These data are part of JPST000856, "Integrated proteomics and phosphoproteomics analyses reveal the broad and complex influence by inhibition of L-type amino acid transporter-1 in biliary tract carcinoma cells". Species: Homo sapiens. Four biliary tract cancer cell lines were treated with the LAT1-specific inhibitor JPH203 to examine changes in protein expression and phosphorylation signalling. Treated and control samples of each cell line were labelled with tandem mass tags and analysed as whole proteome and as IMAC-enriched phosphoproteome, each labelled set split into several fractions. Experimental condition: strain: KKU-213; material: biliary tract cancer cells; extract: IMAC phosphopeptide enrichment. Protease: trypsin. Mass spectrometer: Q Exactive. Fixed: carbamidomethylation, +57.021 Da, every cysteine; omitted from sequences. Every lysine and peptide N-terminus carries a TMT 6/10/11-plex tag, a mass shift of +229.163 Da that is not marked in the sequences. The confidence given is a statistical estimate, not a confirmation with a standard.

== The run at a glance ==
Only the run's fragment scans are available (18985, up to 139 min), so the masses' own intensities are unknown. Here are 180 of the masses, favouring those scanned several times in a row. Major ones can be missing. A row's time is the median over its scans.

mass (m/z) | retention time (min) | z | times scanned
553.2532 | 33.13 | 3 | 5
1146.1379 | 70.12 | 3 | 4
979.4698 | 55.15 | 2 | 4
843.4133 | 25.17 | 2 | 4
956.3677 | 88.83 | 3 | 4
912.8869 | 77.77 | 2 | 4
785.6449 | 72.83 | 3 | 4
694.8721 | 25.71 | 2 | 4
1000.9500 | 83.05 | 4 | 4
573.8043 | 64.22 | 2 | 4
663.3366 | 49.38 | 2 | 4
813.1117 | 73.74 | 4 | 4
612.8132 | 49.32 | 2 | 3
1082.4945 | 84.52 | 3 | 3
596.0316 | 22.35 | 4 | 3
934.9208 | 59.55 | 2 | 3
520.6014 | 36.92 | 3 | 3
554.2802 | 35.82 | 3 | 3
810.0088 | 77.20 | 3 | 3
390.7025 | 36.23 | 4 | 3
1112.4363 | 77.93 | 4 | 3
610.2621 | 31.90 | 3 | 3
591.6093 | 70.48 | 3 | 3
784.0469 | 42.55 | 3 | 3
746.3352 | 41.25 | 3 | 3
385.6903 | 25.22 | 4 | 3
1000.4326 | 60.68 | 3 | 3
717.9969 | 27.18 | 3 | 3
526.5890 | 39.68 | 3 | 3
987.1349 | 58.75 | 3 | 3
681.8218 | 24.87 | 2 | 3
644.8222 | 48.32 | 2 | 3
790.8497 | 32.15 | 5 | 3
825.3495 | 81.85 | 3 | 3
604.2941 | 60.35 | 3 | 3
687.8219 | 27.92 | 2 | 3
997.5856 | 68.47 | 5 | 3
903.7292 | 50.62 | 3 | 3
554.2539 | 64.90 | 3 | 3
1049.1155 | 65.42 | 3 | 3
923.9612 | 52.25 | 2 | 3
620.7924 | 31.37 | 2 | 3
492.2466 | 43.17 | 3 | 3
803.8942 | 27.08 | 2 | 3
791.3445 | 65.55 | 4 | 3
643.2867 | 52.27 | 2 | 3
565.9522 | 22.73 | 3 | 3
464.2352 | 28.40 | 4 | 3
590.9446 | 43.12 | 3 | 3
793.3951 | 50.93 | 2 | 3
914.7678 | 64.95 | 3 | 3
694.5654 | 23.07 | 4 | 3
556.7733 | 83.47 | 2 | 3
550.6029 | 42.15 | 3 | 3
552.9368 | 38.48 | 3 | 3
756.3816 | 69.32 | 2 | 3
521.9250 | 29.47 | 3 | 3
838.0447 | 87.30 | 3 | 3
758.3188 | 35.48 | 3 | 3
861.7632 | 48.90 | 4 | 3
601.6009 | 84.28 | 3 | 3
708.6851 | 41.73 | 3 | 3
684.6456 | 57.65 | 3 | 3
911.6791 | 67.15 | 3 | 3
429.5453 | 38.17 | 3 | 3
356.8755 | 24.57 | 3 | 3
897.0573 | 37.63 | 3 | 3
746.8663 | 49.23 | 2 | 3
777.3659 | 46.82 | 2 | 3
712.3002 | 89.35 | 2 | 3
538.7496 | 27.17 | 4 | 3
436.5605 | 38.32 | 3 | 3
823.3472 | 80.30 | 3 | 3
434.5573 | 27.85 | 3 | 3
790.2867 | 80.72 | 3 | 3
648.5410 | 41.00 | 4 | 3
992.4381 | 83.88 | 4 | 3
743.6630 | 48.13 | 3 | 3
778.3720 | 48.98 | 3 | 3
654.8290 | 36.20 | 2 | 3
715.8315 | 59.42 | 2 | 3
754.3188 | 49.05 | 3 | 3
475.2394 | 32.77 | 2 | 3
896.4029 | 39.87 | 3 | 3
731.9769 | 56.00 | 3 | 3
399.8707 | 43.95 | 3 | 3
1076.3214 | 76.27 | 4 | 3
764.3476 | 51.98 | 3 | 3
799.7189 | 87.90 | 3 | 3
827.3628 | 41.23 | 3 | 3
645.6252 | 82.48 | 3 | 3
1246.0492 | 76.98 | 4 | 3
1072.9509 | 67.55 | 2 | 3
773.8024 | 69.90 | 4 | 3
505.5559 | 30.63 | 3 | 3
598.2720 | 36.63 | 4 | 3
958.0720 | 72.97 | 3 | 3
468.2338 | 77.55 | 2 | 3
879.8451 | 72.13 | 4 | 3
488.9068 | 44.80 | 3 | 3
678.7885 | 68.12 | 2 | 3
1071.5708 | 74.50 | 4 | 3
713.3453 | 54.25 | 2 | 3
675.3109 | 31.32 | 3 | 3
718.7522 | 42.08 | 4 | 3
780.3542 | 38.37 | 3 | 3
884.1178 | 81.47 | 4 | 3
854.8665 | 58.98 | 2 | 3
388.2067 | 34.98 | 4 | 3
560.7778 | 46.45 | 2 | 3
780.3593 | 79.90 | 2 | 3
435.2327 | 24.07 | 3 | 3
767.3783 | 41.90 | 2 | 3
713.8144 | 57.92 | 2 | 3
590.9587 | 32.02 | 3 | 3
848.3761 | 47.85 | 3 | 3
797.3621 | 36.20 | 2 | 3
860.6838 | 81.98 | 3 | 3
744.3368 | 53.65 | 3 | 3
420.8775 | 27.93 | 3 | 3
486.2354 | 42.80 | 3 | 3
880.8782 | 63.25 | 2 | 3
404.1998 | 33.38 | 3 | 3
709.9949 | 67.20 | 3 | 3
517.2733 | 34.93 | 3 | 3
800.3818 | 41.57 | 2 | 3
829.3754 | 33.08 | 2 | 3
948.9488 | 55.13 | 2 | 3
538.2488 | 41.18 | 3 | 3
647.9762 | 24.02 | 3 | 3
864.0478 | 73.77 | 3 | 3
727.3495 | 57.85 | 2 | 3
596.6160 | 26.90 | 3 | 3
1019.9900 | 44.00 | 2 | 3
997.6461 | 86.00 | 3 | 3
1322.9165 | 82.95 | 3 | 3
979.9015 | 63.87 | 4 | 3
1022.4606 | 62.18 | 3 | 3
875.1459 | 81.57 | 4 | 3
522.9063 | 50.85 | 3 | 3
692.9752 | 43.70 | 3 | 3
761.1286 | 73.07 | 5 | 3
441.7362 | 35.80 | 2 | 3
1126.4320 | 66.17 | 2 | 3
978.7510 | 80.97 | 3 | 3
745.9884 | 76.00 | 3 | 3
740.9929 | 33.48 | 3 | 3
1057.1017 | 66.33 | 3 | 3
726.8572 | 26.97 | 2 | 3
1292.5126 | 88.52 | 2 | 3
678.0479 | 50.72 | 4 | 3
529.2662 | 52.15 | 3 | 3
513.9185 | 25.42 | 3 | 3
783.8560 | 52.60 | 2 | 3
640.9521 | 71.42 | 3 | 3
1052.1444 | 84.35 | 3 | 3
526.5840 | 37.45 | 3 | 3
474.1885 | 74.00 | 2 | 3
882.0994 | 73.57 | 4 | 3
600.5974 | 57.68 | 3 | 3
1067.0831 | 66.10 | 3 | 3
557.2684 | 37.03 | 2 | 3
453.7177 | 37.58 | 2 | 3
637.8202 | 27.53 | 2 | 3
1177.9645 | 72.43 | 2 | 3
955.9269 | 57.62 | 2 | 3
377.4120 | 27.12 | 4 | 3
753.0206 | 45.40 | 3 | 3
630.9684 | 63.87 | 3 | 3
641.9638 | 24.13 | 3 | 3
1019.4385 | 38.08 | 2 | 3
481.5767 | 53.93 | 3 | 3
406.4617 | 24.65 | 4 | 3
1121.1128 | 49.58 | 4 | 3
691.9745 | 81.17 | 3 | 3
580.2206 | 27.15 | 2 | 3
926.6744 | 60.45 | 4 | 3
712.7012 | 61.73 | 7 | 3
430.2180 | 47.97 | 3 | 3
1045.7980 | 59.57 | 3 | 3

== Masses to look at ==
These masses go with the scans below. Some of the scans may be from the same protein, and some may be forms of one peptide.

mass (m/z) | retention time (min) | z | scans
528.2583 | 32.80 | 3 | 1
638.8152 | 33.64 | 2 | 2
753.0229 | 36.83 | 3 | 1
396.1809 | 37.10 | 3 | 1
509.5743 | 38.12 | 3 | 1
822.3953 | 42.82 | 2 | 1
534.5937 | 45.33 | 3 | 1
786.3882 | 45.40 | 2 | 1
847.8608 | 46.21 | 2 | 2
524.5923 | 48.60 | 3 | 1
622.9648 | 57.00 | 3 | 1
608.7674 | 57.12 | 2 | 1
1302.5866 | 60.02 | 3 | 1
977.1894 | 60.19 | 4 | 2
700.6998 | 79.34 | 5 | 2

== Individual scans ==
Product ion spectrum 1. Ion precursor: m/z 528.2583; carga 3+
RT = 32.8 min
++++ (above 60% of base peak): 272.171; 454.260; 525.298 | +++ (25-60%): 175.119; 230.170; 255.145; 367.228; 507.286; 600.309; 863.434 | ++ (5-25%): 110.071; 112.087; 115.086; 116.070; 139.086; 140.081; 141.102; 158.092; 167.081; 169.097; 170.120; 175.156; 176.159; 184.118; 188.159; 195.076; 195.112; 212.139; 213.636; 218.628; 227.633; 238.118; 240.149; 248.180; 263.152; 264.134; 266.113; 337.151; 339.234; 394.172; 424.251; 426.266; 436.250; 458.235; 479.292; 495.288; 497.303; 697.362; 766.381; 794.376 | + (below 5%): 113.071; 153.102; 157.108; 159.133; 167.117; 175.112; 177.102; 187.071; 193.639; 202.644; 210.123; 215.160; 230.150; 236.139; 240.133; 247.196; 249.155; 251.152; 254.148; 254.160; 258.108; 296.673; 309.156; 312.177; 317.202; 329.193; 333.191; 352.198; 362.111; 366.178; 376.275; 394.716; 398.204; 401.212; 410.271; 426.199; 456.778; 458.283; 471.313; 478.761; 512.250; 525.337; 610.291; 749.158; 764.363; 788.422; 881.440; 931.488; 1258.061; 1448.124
Interpreted peaks: {"H immonium": 110.071, "R-NH3 immonium": 112.087, "int. AP-CO": 141.102, "y1-H2O": 157.108, "y1-NH3": 158.092, "int. PP-CO": 167.117, "int. AP": 169.097, "y1": 175.119, "b1++": 184.118, "int. GE": 187.071, "int. PP": 195.112, "b2-H2O++": 218.628, "b2++": 227.633, "tag ion": 230.170, "int. PAA": 240.133, "b3-H2O++": 254.148, "y2-H2O": 254.160, "y2-NH3": 255.145, "int. AGE": 258.108, "b3++": 263.152, "y2": 272.171, "a1": 339.234, "int. PPS(ph)": 362.111, "b1": 367.228, "b6-H3PO4++": 394.716, "y3": 401.212, "int. PAAGE": 426.199, "a2": 426.266, "b2-H2O": 436.250, "b2": 454.260, "y4": 458.235, "b8-H3PO4++": 478.761, "a3": 497.303, "b3-H2O": 507.286, "y5-NH3": 512.250, "b3": 525.298, "y6": 600.309, "y7": 697.362, "y8-H3PO4": 766.381, "b6-H3PO4": 788.422, "y9-H3PO4": 863.434}
Plausible peptides:
1) HSAPPS(ph)PAAGEPR 99%
Protein: Protein phosphatase 1 regulatory subunit 3F (PPP1R3F, Q6ZSY5)

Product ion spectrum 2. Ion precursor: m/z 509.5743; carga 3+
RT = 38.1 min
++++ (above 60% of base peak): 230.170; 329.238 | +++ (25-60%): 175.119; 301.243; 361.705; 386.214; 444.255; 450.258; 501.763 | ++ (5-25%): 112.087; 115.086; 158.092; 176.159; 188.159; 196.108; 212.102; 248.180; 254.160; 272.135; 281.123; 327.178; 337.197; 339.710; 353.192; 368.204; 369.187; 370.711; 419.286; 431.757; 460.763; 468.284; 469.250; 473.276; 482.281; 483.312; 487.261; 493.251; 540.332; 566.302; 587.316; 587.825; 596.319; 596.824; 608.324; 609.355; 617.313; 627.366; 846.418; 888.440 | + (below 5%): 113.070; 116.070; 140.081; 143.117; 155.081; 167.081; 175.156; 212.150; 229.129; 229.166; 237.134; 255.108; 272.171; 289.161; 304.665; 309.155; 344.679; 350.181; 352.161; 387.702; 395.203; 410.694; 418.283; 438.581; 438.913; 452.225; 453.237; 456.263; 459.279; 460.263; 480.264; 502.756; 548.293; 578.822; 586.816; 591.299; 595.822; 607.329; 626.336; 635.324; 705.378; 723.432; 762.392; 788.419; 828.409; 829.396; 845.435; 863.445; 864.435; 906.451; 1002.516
Interpreted peaks: {"R-NH3 immonium": 112.087, "y1-NH3": 158.092, "y1": 175.119, "int. PGG": 212.102, "tag ion": 230.170, "y2-NH3": 272.135, "y2": 289.161, "a1": 301.243, "b1": 329.238, "y6-H3PO4++": 361.705, "y3-H2O": 368.204, "y3-NH3": 369.187, "y3": 386.214, "y6++": 410.694, "b7-H3PO4++": 431.757, "y4-H3PO4": 469.250, "b3": 483.312, "b4": 540.332, "b5-H3PO4": 609.355}
Plausible peptides:
1) VPGGS(ph)PRT(ph)PNR 99%
Protein: Cytoplasmic dynein 1 light intermediate chain 1 (DYNC1LI1, Q9Y6G9)

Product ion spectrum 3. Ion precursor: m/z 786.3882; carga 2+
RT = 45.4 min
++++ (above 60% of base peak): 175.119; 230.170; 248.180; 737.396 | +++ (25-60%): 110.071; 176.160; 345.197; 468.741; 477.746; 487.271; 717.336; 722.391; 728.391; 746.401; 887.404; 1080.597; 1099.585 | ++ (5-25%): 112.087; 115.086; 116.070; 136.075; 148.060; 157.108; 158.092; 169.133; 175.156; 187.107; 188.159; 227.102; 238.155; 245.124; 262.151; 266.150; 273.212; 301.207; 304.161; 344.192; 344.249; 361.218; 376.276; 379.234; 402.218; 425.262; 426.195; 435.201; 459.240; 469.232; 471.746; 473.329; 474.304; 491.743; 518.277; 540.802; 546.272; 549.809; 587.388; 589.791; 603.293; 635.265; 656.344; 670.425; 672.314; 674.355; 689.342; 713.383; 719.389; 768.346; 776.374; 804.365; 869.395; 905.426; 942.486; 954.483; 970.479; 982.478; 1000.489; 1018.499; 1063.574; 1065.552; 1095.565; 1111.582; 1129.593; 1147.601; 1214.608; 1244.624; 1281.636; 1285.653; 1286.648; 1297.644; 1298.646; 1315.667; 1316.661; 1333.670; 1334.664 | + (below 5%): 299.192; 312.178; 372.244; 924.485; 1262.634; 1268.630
Interpreted peaks: {"R-NH3 immonium": 112.087, "y1-H2O": 157.108, "y1-NH3": 158.092, "y1": 175.119, "tag ion": 230.170, "y2-NH3": 245.124, "y2": 262.151, "y3-NH3": 344.192, "b1": 345.197, "y3": 361.218, "y7-H3PO4++": 379.234, "b2": 402.218, "b3": 459.240, "y4": 474.304, "a4": 518.277, "b4": 546.272, "y5": 587.388, "b5": 603.293, "y6-H3PO4": 670.425, "a6": 689.342, "b6": 717.336, "p-H3PO4++": 737.396, "a7": 776.374, "b7": 804.365, "b8-H3PO4": 887.404, "b9-H3PO4": 1000.489, "y12-H3PO4": 1129.593}
Plausible peptides:
1) DGGSGNST(ph)IIVSR 98%
Protein: E3 ubiquitin-protein ligase HUWE1 (HUWE1, Q7Z6Z7)

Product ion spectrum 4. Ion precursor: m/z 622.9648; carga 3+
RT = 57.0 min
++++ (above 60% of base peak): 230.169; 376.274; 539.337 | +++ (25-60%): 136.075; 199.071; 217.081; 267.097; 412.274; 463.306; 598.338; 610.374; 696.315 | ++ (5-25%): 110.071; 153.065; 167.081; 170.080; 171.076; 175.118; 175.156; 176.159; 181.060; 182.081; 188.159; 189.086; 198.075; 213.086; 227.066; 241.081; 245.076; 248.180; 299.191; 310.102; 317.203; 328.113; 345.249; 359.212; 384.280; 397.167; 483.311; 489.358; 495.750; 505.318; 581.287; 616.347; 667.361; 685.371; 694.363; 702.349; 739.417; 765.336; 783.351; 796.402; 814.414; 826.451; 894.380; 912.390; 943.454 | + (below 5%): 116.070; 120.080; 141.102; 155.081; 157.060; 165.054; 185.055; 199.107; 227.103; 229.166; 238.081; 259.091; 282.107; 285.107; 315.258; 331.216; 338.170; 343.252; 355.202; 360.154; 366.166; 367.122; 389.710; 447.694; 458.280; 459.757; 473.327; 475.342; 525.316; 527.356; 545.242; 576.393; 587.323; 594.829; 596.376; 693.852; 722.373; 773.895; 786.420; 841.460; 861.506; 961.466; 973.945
Interpreted peaks: {"Y immonium": 136.075, "int. SE-CO": 189.086, "int. SE-H2O": 199.071, "int. SE": 217.081, "tag ion": 230.169, "int. EE-H2O": 241.081, "int. EE": 259.091, "y1": 376.274, "b1": 397.167, "b2-H3PO4": 412.274, "b3-H3PO4": 483.311, "y2": 539.337, "b3": 581.287, "b4-H3PO4": 598.338, "y3": 610.374, "b5-H3PO4": 685.371, "b4": 696.315, "y4": 739.417, "b5-H2O": 765.336, "b5": 783.351, "b6-H3PO4": 814.414, "y5": 826.451, "b6-H2O": 894.380, "b6": 912.390, "b7-H3PO4": 943.454}
Plausible peptides:
1) S(ph)IADSEESEAYK 99%
Protein: Replication termination factor 2 (RTF2, Q9BY42)

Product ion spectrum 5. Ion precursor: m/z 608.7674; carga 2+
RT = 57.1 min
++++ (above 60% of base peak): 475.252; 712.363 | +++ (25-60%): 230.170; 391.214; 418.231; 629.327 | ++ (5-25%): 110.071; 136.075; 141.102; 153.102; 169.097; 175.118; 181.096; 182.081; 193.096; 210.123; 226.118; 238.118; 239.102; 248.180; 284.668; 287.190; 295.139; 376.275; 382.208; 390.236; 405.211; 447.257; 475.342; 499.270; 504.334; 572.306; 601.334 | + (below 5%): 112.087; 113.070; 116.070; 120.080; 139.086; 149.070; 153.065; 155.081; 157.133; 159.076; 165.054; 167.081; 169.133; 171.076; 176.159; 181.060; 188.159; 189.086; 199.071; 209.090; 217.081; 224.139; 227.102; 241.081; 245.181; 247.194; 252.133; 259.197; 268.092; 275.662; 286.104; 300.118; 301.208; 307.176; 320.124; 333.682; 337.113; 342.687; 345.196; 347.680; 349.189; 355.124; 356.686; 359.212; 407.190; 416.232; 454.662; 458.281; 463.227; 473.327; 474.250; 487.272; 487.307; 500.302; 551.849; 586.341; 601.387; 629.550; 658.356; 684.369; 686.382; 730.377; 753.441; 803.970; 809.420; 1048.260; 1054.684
Interpreted peaks: {"Y immonium": 136.075, "int. PA-CO": 141.102, "int. GP": 155.081, "int. PA": 169.097, "y1": 182.081, "int. PAG": 226.118, "tag ion": 230.170, "y2": 239.102, "a1": 259.197, "b1": 287.190, "a2": 390.236, "y4": 407.190, "b2": 418.231, "a3": 447.257, "b3": 475.252, "b4": 572.306, "a5": 601.334, "b5": 629.327, "b6-H3PO4": 712.363, "b7-H3PO4": 809.420}
Plausible peptides:
1) GMGPGT(ph)PAGY 99%
Protein: Splicing factor, proline- and glutamine-rich (SFPQ, P23246)

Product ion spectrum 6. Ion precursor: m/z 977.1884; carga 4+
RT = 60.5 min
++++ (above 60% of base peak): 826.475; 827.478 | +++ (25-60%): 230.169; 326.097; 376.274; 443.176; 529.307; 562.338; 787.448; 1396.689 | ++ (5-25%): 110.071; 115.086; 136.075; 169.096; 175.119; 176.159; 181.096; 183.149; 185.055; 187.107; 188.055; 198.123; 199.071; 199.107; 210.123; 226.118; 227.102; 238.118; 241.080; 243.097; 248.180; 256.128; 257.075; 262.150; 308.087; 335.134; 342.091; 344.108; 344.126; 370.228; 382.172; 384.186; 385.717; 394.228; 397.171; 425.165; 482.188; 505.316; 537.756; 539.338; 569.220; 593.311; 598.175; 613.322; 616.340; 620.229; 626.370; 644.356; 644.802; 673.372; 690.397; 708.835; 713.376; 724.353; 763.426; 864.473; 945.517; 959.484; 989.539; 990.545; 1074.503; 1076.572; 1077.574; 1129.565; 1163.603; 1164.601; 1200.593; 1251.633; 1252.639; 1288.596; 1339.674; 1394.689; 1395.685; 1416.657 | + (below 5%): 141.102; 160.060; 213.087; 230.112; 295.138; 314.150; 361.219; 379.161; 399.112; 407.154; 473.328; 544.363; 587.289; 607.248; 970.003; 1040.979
Interpreted peaks: {"tag ion": 230.169, "int. PSA-H2O": 238.118, "int. PSA": 256.128, "int. PMD": 344.126, "y1": 376.274, "int. PSAQ": 384.186, "y5-NH3++": 385.717, "y5++": 394.228, "int. EESP": 443.176, "y2": 505.316, "b7++": 537.756, "y3": 562.338, "b8++": 587.289, "b3": 644.356, "b9++": 644.802, "y4-NH3": 673.372, "y4": 690.397, "b10++": 708.835, "b4-H2O": 713.376, "y5": 787.448, "y7": 945.517, "b6": 959.484, "b17-H3PO4++": 1040.979, "b7": 1074.503, "y9-H3PO4": 1129.565, "y10-H3PO4": 1200.593, "b9": 1288.596, "b10": 1416.657}
Plausible peptides:
1) REESPMDVDQPS(ph)PSAQDTQSIAS(ph)DGTPQGEK 45%
2) REESPMDVDQPS(ph)PSAQDTQS(ph)IASDGTPQGEK 10%
3) REESPMDVDQPSPS(ph)AQDTQSIAS(ph)DGTPQGEK 10%
4) REESPMDVDQPS(ph)PSAQDT(ph)QSIASDGTPQGEK 5%
5) another sequence or form 30%
These differ only in where the modification sits.
Protein: E3 ubiquitin-protein ligase HUWE1 (HUWE1, Q7Z6Z7), if the peptide is right

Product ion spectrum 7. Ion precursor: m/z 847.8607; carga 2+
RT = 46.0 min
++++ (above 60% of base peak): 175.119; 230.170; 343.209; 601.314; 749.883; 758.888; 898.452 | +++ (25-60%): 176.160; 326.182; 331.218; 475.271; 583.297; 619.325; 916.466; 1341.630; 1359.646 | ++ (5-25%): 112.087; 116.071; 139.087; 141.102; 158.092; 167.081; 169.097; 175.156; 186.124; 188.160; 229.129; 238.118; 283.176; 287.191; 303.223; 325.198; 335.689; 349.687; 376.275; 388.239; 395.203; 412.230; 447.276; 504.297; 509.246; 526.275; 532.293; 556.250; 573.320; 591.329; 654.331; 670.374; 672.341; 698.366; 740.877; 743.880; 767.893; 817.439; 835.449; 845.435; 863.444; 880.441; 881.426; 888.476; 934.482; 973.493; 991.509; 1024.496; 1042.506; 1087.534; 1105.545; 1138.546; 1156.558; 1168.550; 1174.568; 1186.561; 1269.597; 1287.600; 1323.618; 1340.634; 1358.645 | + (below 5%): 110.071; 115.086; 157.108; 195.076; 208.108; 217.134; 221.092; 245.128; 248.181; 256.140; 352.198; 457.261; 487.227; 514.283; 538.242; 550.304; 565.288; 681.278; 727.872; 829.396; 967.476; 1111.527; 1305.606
Interpreted peaks: {"R-NH3 immonium": 112.087, "int. PA-CO": 141.102, "y1-H2O": 157.108, "y1-NH3": 158.092, "int. PA": 169.097, "y1": 175.119, "int. PF-CO": 217.134, "y2-NH3": 229.129, "tag ion": 230.170, "int. PF": 245.128, "a1": 303.223, "y3-H2O": 325.198, "y3-NH3": 326.182, "b1": 331.218, "y3": 343.209, "b2": 388.239, "y4-H3PO4": 412.230, "a3": 447.276, "b3-H2O": 457.261, "b3": 475.271, "int. PFAGN": 487.227, "a4": 504.297, "b4-H2O": 514.283, "y5-H3PO4": 526.275, "b4": 532.293, "y6-H3PO4": 583.297, "b5-H3PO4": 601.314, "y7-H3PO4": 654.331, "b6-H3PO4": 698.366, "b7-H3PO4": 845.435, "y9-H3PO4": 898.452, "b8-H3PO4": 916.466, "b9-H3PO4": 973.493, "b10-H3PO4": 1087.534}
Plausible peptides:
1) TGSGS(ph)PFAGNS(ph)PAR 99%
Protein: Zinc finger CCCH domain-containing protein 4 (ZC3H4, Q9UPT8)

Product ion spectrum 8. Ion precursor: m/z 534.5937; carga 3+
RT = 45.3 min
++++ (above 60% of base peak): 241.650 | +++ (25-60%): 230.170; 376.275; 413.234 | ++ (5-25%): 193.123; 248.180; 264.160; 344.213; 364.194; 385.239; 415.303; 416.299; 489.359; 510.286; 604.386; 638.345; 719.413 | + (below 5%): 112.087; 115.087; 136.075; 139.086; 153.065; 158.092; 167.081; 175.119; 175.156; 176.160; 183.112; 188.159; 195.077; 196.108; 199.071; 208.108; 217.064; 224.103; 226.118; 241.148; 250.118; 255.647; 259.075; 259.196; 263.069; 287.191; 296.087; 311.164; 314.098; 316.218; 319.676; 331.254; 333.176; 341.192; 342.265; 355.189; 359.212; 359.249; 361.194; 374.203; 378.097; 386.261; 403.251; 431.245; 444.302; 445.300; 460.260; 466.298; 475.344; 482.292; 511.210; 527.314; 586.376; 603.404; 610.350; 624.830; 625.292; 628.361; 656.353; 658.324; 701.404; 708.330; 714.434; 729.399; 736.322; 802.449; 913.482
Interpreted peaks: {"tag ion": 230.170, "a1": 259.196, "b1": 287.191, "a2": 316.218, "b2": 344.213, "y1-NH3": 359.249, "y1": 376.275, "int. M(ox)DD": 378.097, "b3-H3PO4": 413.234, "y2": 489.359, "b4-H3PO4": 510.286, "b3": 511.210, "y3-H2O": 586.376, "y3": 604.386, "b5-H3PO4": 638.345, "y4-H2O": 701.404, "a5": 708.330, "y4": 719.413, "b5": 736.322, "y5-CH4SO": 802.449}
Plausible peptides:
1) GGS(ph)PQM(ox)DDIK 99%
Protein: Translation initiation factor eIF2B subunit epsilon (EIF2B5, Q13144)

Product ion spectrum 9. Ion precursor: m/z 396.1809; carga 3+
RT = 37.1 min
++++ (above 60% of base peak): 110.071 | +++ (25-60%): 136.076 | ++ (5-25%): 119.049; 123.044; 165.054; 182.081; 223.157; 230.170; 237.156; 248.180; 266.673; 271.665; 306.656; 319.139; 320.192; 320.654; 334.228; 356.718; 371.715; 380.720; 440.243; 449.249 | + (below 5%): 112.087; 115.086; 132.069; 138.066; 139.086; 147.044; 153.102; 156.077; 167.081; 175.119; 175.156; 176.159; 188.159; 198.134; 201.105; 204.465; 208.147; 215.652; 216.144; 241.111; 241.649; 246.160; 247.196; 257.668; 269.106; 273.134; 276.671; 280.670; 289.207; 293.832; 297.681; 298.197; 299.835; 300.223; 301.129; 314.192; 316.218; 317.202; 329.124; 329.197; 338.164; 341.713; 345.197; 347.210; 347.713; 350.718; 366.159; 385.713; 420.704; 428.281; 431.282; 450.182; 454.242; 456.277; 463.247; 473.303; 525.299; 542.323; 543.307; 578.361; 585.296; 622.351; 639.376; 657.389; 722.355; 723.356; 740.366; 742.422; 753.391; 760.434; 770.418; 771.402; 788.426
Interpreted peaks: {"H immonium": 110.071, "R-NH3 immonium": 112.087, "Y immonium": 136.076, "y1": 182.081, "tag ion": 230.170, "b2++": 237.156, "int. MH-CO": 241.111, "int. MH": 269.106, "b3-H3PO4++": 271.665, "a1": 289.207, "y2-H2O": 301.129, "b1": 317.202, "y2": 319.139, "b4-H3PO4++": 320.192, "b3++": 320.654, "int. PMH": 366.159, "b5-H3PO4++": 385.713, "y3": 450.182, "b6-H3PO4++": 454.242, "b2-NH3": 456.277, "b2": 473.303, "b3-H3PO4": 542.323, "b4-H3PO4": 639.376, "b5-H3PO4": 770.418}
Plausible peptides:
1) SRS(ph)PMHY 99%
Protein: Zinc finger protein 638 (ZNF638, Q14966)

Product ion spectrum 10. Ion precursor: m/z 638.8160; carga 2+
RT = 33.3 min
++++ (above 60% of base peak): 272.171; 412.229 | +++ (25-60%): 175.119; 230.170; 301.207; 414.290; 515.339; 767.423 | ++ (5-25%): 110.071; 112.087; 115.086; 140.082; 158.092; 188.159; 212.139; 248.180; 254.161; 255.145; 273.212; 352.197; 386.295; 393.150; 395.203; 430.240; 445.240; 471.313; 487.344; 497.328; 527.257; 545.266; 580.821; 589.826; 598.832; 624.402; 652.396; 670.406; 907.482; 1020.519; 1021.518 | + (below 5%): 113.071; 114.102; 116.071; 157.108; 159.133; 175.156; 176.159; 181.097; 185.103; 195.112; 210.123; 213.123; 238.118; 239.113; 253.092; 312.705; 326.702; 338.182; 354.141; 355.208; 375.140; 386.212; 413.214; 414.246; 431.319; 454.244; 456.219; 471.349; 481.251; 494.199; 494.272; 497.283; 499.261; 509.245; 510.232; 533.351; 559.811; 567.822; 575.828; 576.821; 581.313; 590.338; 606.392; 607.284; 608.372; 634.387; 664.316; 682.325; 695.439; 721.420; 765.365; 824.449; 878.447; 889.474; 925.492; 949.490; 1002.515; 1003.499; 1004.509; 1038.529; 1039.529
Interpreted peaks: {"R-NH3 immonium": 112.087, "y1-H2O": 157.108, "y1-NH3": 158.092, "y1": 175.119, "tag ion": 230.170, "a1": 273.212, "b1": 301.207, "a2": 386.295, "b2": 414.290, "b3-H3PO4": 497.328, "p-H3PO4++": 589.826, "y5": 682.325, "y6-H3PO4": 765.365, "y7-H3PO4": 878.447}
Plausible peptides:
1) AIT(ph)S(ph)IINR 55%
2) another sequence or form 45%
Protein: Probable polypeptide N-acetylgalactosaminyltransferase 8 (GALNT8, Q9NY28), if the peptide is right

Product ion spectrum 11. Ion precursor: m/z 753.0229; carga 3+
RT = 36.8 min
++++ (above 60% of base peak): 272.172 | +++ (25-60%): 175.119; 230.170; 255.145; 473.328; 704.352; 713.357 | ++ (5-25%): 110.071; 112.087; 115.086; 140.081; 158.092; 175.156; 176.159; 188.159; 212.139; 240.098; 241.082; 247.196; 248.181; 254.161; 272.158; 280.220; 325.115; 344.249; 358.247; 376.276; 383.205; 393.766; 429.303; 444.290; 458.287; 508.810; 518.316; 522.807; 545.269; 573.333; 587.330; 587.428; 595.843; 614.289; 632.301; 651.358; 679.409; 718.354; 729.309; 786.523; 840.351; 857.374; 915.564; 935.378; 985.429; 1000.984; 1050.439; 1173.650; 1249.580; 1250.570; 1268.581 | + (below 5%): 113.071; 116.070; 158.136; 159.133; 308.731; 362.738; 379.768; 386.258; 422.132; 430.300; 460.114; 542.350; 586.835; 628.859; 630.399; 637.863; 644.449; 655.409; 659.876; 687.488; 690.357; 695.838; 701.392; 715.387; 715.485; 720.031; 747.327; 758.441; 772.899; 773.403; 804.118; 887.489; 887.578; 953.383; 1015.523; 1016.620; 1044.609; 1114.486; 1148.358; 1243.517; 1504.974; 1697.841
Interpreted peaks: {"R-NH3 immonium": 112.087, "y1-NH3": 158.092, "y1": 175.119, "tag ion": 230.170, "y2-H2O": 254.161, "y2-NH3": 255.145, "y2": 272.172, "b3++": 358.247, "y3-H2O": 383.205, "b4++": 393.766, "b5++": 458.287, "b6++": 522.807, "y5": 545.269, "b7++": 587.330, "b1": 587.428, "y6-H3PO4": 614.289, "b2": 644.449, "b8++": 651.358, "a3": 687.488, "b9++": 715.387, "b3": 715.485, "p-H3PO4+++": 720.031, "y7-H3PO4": 729.309, "b10++": 772.899, "b10++ iso1": 773.403, "b4": 786.523, "y8-H3PO4": 857.374, "b5": 915.564, "y9-H3PO4": 985.429, "a6": 1016.620, "b6": 1044.609, "b7": 1173.650, "y11-H3PO4": 1243.517}
Plausible peptides:
1) KGAAEEEQQDS(ph)GSEPR at M+1 98%
Protein: Probable ATP-dependent RNA helicase DDX41 (DDX41, Q9UJV9)

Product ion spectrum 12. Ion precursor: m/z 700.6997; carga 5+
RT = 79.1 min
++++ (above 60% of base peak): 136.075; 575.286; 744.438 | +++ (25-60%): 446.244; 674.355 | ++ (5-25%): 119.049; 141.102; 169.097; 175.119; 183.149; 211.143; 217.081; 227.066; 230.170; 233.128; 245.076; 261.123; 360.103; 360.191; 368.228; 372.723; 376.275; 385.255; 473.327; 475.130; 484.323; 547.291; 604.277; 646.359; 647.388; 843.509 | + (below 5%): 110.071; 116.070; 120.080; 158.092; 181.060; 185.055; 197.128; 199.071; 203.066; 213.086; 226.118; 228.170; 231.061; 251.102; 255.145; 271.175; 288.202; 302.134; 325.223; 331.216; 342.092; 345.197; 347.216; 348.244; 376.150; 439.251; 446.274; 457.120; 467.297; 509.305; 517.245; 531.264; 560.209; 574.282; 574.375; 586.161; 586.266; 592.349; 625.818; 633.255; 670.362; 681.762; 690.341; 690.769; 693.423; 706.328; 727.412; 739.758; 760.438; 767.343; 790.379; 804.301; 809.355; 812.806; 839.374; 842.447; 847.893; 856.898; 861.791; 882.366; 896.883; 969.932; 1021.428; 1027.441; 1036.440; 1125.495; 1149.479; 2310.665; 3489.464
Interpreted peaks: {"Y immonium": 136.075, "int. PA-CO": 141.102, "y1-NH3": 158.092, "int. PA": 169.097, "y1": 175.119, "int. PL-CO": 183.149, "int. VP": 197.128, "int. DD-CO": 203.066, "int. PL": 211.143, "int. DE-CO": 217.081, "int. PAG": 226.118, "int. DE-H2O": 227.066, "tag ion": 230.170, "int. DD": 231.061, "int. PY-CO": 233.128, "int. DE": 245.076, "int. PY": 261.123, "y2-NH3": 271.175, "y2": 288.202, "b1": 331.216, "int. DED-H2O": 342.092, "int. DED": 360.103, "int. YVP": 360.191, "y3-NH3": 368.228, "y6++": 372.723, "y3": 385.255, "b2": 446.244, "y4-NH3": 467.297, "int. DEDD": 475.130, "y4": 484.323, "a3": 547.291, "b3": 575.286, "y10++": 625.818, "a4": 646.359, "y5": 647.388, "b4": 674.355, "y6-NH3": 727.412, "y6": 744.438, "b14-H3PO4++": 839.374, "b6": 842.447, "y7": 843.509, "b15-H3PO4++": 896.883, "y17++": 1027.441}
Plausible peptides:
1) TDEVPAGGS(ph)RS(ph)EAEDEDDEDYVPYVPLR 55%
2) TDEVPAGGS(ph)RSEAEDEDDEDY(ph)VPYVPLR 25%
3) TDEVPAGGSRS(ph)EAEDEDDEDY(ph)VPYVPLR 20%
These differ only in where the modification sits.
Protein: Probable ATP-dependent RNA helicase DDX41 (DDX41, Q9UJV9)

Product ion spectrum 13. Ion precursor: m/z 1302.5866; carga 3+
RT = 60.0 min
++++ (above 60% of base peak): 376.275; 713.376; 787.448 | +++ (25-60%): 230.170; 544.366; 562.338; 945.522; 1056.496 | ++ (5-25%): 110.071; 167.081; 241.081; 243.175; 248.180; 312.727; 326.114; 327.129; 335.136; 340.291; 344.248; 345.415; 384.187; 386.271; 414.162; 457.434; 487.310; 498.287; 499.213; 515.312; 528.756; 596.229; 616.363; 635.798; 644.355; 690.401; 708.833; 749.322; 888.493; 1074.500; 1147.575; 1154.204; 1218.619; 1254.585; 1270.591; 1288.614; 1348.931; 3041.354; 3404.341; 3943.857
Interpreted peaks: {"tag ion": 230.170, "y1": 376.275, "int. PSAQ": 384.187, "b1": 386.271, "y2-H2O": 487.310, "b2-NH3": 498.287, "int. PSAQD": 499.213, "b2": 515.312, "b7-H3PO4++": 528.756, "y3": 562.338, "a3": 616.363, "b9-H3PO4++": 635.798, "b3": 644.355, "y4": 690.401, "b4-H3PO4": 713.376, "y5": 787.448, "y6": 888.493, "y7": 945.522, "b7-H3PO4": 1056.496, "y9": 1147.575, "y10": 1218.619, "b9-H3PO4": 1270.591}
Plausible peptides:
1) REES(ph)PMDVDQPS(ph)PSAQDTQSIASDGTPQGEK 50%
2) REES(ph)PMDVDQPSPS(ph)AQDTQSIASDGTPQGEK 10%
3) REES(ph)PMDVDQPSPSAQDTQS(ph)IASDGTPQGEK 10%
4) REES(ph)PMDVDQPSPSAQDT(ph)QSIASDGTPQGEK 10%
5) another sequence or form 20%
These differ only in where the modification sits.
Protein: E3 ubiquitin-protein ligase HUWE1 (HUWE1, Q7Z6Z7)

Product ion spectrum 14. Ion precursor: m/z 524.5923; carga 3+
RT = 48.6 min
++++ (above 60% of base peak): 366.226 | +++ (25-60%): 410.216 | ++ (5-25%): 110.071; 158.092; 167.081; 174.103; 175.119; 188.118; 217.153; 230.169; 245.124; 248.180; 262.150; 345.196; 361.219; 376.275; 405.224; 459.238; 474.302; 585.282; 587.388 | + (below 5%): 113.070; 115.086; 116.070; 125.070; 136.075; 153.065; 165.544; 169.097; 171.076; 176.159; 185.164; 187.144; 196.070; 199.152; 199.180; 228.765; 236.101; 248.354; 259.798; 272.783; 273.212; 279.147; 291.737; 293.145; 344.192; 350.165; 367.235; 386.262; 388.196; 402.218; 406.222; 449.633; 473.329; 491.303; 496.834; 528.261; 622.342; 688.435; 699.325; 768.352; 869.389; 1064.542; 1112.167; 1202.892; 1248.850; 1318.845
Same neutral mass as scan 3, in a different charge state, but 3 min later. A modification may sit on another residue here, which would move the fragments between the two sites. The peaks in common include that scan's b1, b2, b3, y1, y2, y3, y4 and y5.
Interpreted peaks: {"y1-NH3": 158.092, "y1": 175.119, "tag ion": 230.169, "y2-NH3": 245.124, "y2": 262.150, "y3-NH3": 344.192, "b1": 345.196, "y3": 361.219, "b2": 402.218, "b3": 459.238, "y4": 474.302, "b4-H3PO4": 528.261, "b5-H3PO4": 585.282, "y5": 587.388, "y6": 688.435, "b6-H3PO4": 699.325}
Plausible peptides:
1) DGGS(ph)GNSTIIVSR 95%
Protein: E3 ubiquitin-protein ligase HUWE1 (HUWE1, Q7Z6Z7)

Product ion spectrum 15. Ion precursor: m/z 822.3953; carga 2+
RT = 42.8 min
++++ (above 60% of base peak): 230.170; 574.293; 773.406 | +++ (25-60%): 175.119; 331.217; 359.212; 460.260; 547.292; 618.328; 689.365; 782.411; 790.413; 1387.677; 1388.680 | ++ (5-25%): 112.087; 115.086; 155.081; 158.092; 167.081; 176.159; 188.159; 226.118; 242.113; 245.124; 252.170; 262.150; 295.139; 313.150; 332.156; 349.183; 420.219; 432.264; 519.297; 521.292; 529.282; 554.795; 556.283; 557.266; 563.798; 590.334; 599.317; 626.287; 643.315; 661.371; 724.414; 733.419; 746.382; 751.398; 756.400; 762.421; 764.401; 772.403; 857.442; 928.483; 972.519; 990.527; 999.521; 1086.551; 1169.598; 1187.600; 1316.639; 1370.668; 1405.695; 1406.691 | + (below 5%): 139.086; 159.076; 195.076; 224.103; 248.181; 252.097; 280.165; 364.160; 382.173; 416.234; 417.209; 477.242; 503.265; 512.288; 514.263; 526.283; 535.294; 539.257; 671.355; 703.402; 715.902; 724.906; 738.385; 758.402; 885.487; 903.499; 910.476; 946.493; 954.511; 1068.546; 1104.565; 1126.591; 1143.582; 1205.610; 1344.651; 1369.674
Interpreted peaks: {"R-NH3 immonium": 112.087, "int. PG": 155.081, "y1-NH3": 158.092, "int. SA": 159.076, "y1": 175.119, "int. PGA": 226.118, "tag ion": 230.170, "y2-NH3": 245.124, "y2": 262.150, "int. PGAS": 313.150, "a1": 331.217, "y3-NH3": 332.156, "y3": 349.183, "b1": 359.212, "y4": 420.219, "a2": 432.264, "b2": 460.260, "y5": 477.242, "a3": 519.297, "b3-H2O": 529.282, "b3": 547.292, "y6-H2O": 556.283, "y6-NH3": 557.266, "y6": 574.293, "a4": 590.334, "b4": 618.328, "y7-H3PO4": 643.315, "a5": 661.371, "b5-H2O": 671.355, "b5": 689.365, "y8-H3PO4": 756.400, "a6": 762.421, "b6-H2O": 772.403, "p-H3PO4++": 773.406, "b6": 790.413, "y9-H3PO4": 857.442, "b7-H2O": 885.487, "b7": 903.499, "y10-H3PO4": 928.483, "b8-H3PO4": 972.519, "y11-H3PO4": 999.521, "y12-H3PO4": 1086.551, "b10-H3PO4": 1126.591, "y13-H3PO4": 1187.600}
Plausible peptides:
1) ETSAATLS(ph)PGASSR 99%
Protein: Testis-expressed protein 264 (TEX264, Q9Y6I9)

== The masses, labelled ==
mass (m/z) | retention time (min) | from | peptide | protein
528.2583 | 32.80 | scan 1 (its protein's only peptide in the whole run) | HSAPPS(ph)PAAGEPR | PPP1R3F (rests on one peptide)
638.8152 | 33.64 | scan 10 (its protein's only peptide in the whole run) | AIT(ph)S(ph)IINR (uncertain) | GALNT8, if the peptide is right (rests on one peptide)
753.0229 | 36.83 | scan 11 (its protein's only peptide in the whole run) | KGAAEEEQQDS(ph)GSEPR at M+1 | DDX41 (rests on one peptide)
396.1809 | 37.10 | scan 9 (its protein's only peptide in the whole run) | SRS(ph)PMHY | ZNF638 (rests on one peptide)
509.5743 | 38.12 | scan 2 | VPGGS(ph)PRT(ph)PNR | DYNC1LI1
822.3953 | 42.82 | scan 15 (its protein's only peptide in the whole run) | ETSAATLS(ph)PGASSR | TEX264 (rests on one peptide)
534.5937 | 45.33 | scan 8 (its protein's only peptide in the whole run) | GGS(ph)PQM(ox)DDIK | EIF2B5 (rests on one peptide)
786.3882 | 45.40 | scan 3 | DGGSGNST(ph)IIVSR | HUWE1
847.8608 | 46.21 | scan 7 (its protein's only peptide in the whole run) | TGSGS(ph)PFAGNS(ph)PAR | ZC3H4 (rests on one peptide)
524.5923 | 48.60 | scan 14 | DGGS(ph)GNSTIIVSR | HUWE1
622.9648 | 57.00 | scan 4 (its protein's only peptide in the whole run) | S(ph)IADSEESEAYK | RTF2 (rests on one peptide)
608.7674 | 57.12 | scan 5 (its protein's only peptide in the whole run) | GMGPGT(ph)PAGY | SFPQ (rests on one peptide)
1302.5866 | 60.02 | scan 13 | REES(ph)PMDVDQPS(ph)PSAQDTQSIASDGTPQGEK (site uncertain) | HUWE1
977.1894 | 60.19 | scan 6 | REESPMDVDQPS(ph)PSAQDTQSIAS(ph)DGTPQGEK (only a guess) | HUWE1, if the peptide is right
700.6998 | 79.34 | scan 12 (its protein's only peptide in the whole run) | TDEVPAGGS(ph)RS(ph)EAEDEDDEDYVPYVPLR (site uncertain) | DDX41 (rests on one peptide)

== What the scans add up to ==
- Scans 3, 13 and 14: 2 peptides of E3 ubiquitin-protein ligase HUWE1 (HUWE1, Q7Z6Z7). These scans cover residues 2359-2371 and 3805-3835 of its 4374 residues. Scan 6 may belong here too.
- Scans 11 and 12: 2 peptides of Probable ATP-dependent RNA helicase DDX41 (DDX41, Q9UJV9). These scans cover residues 13-40 and 56-71 of its 622 residues.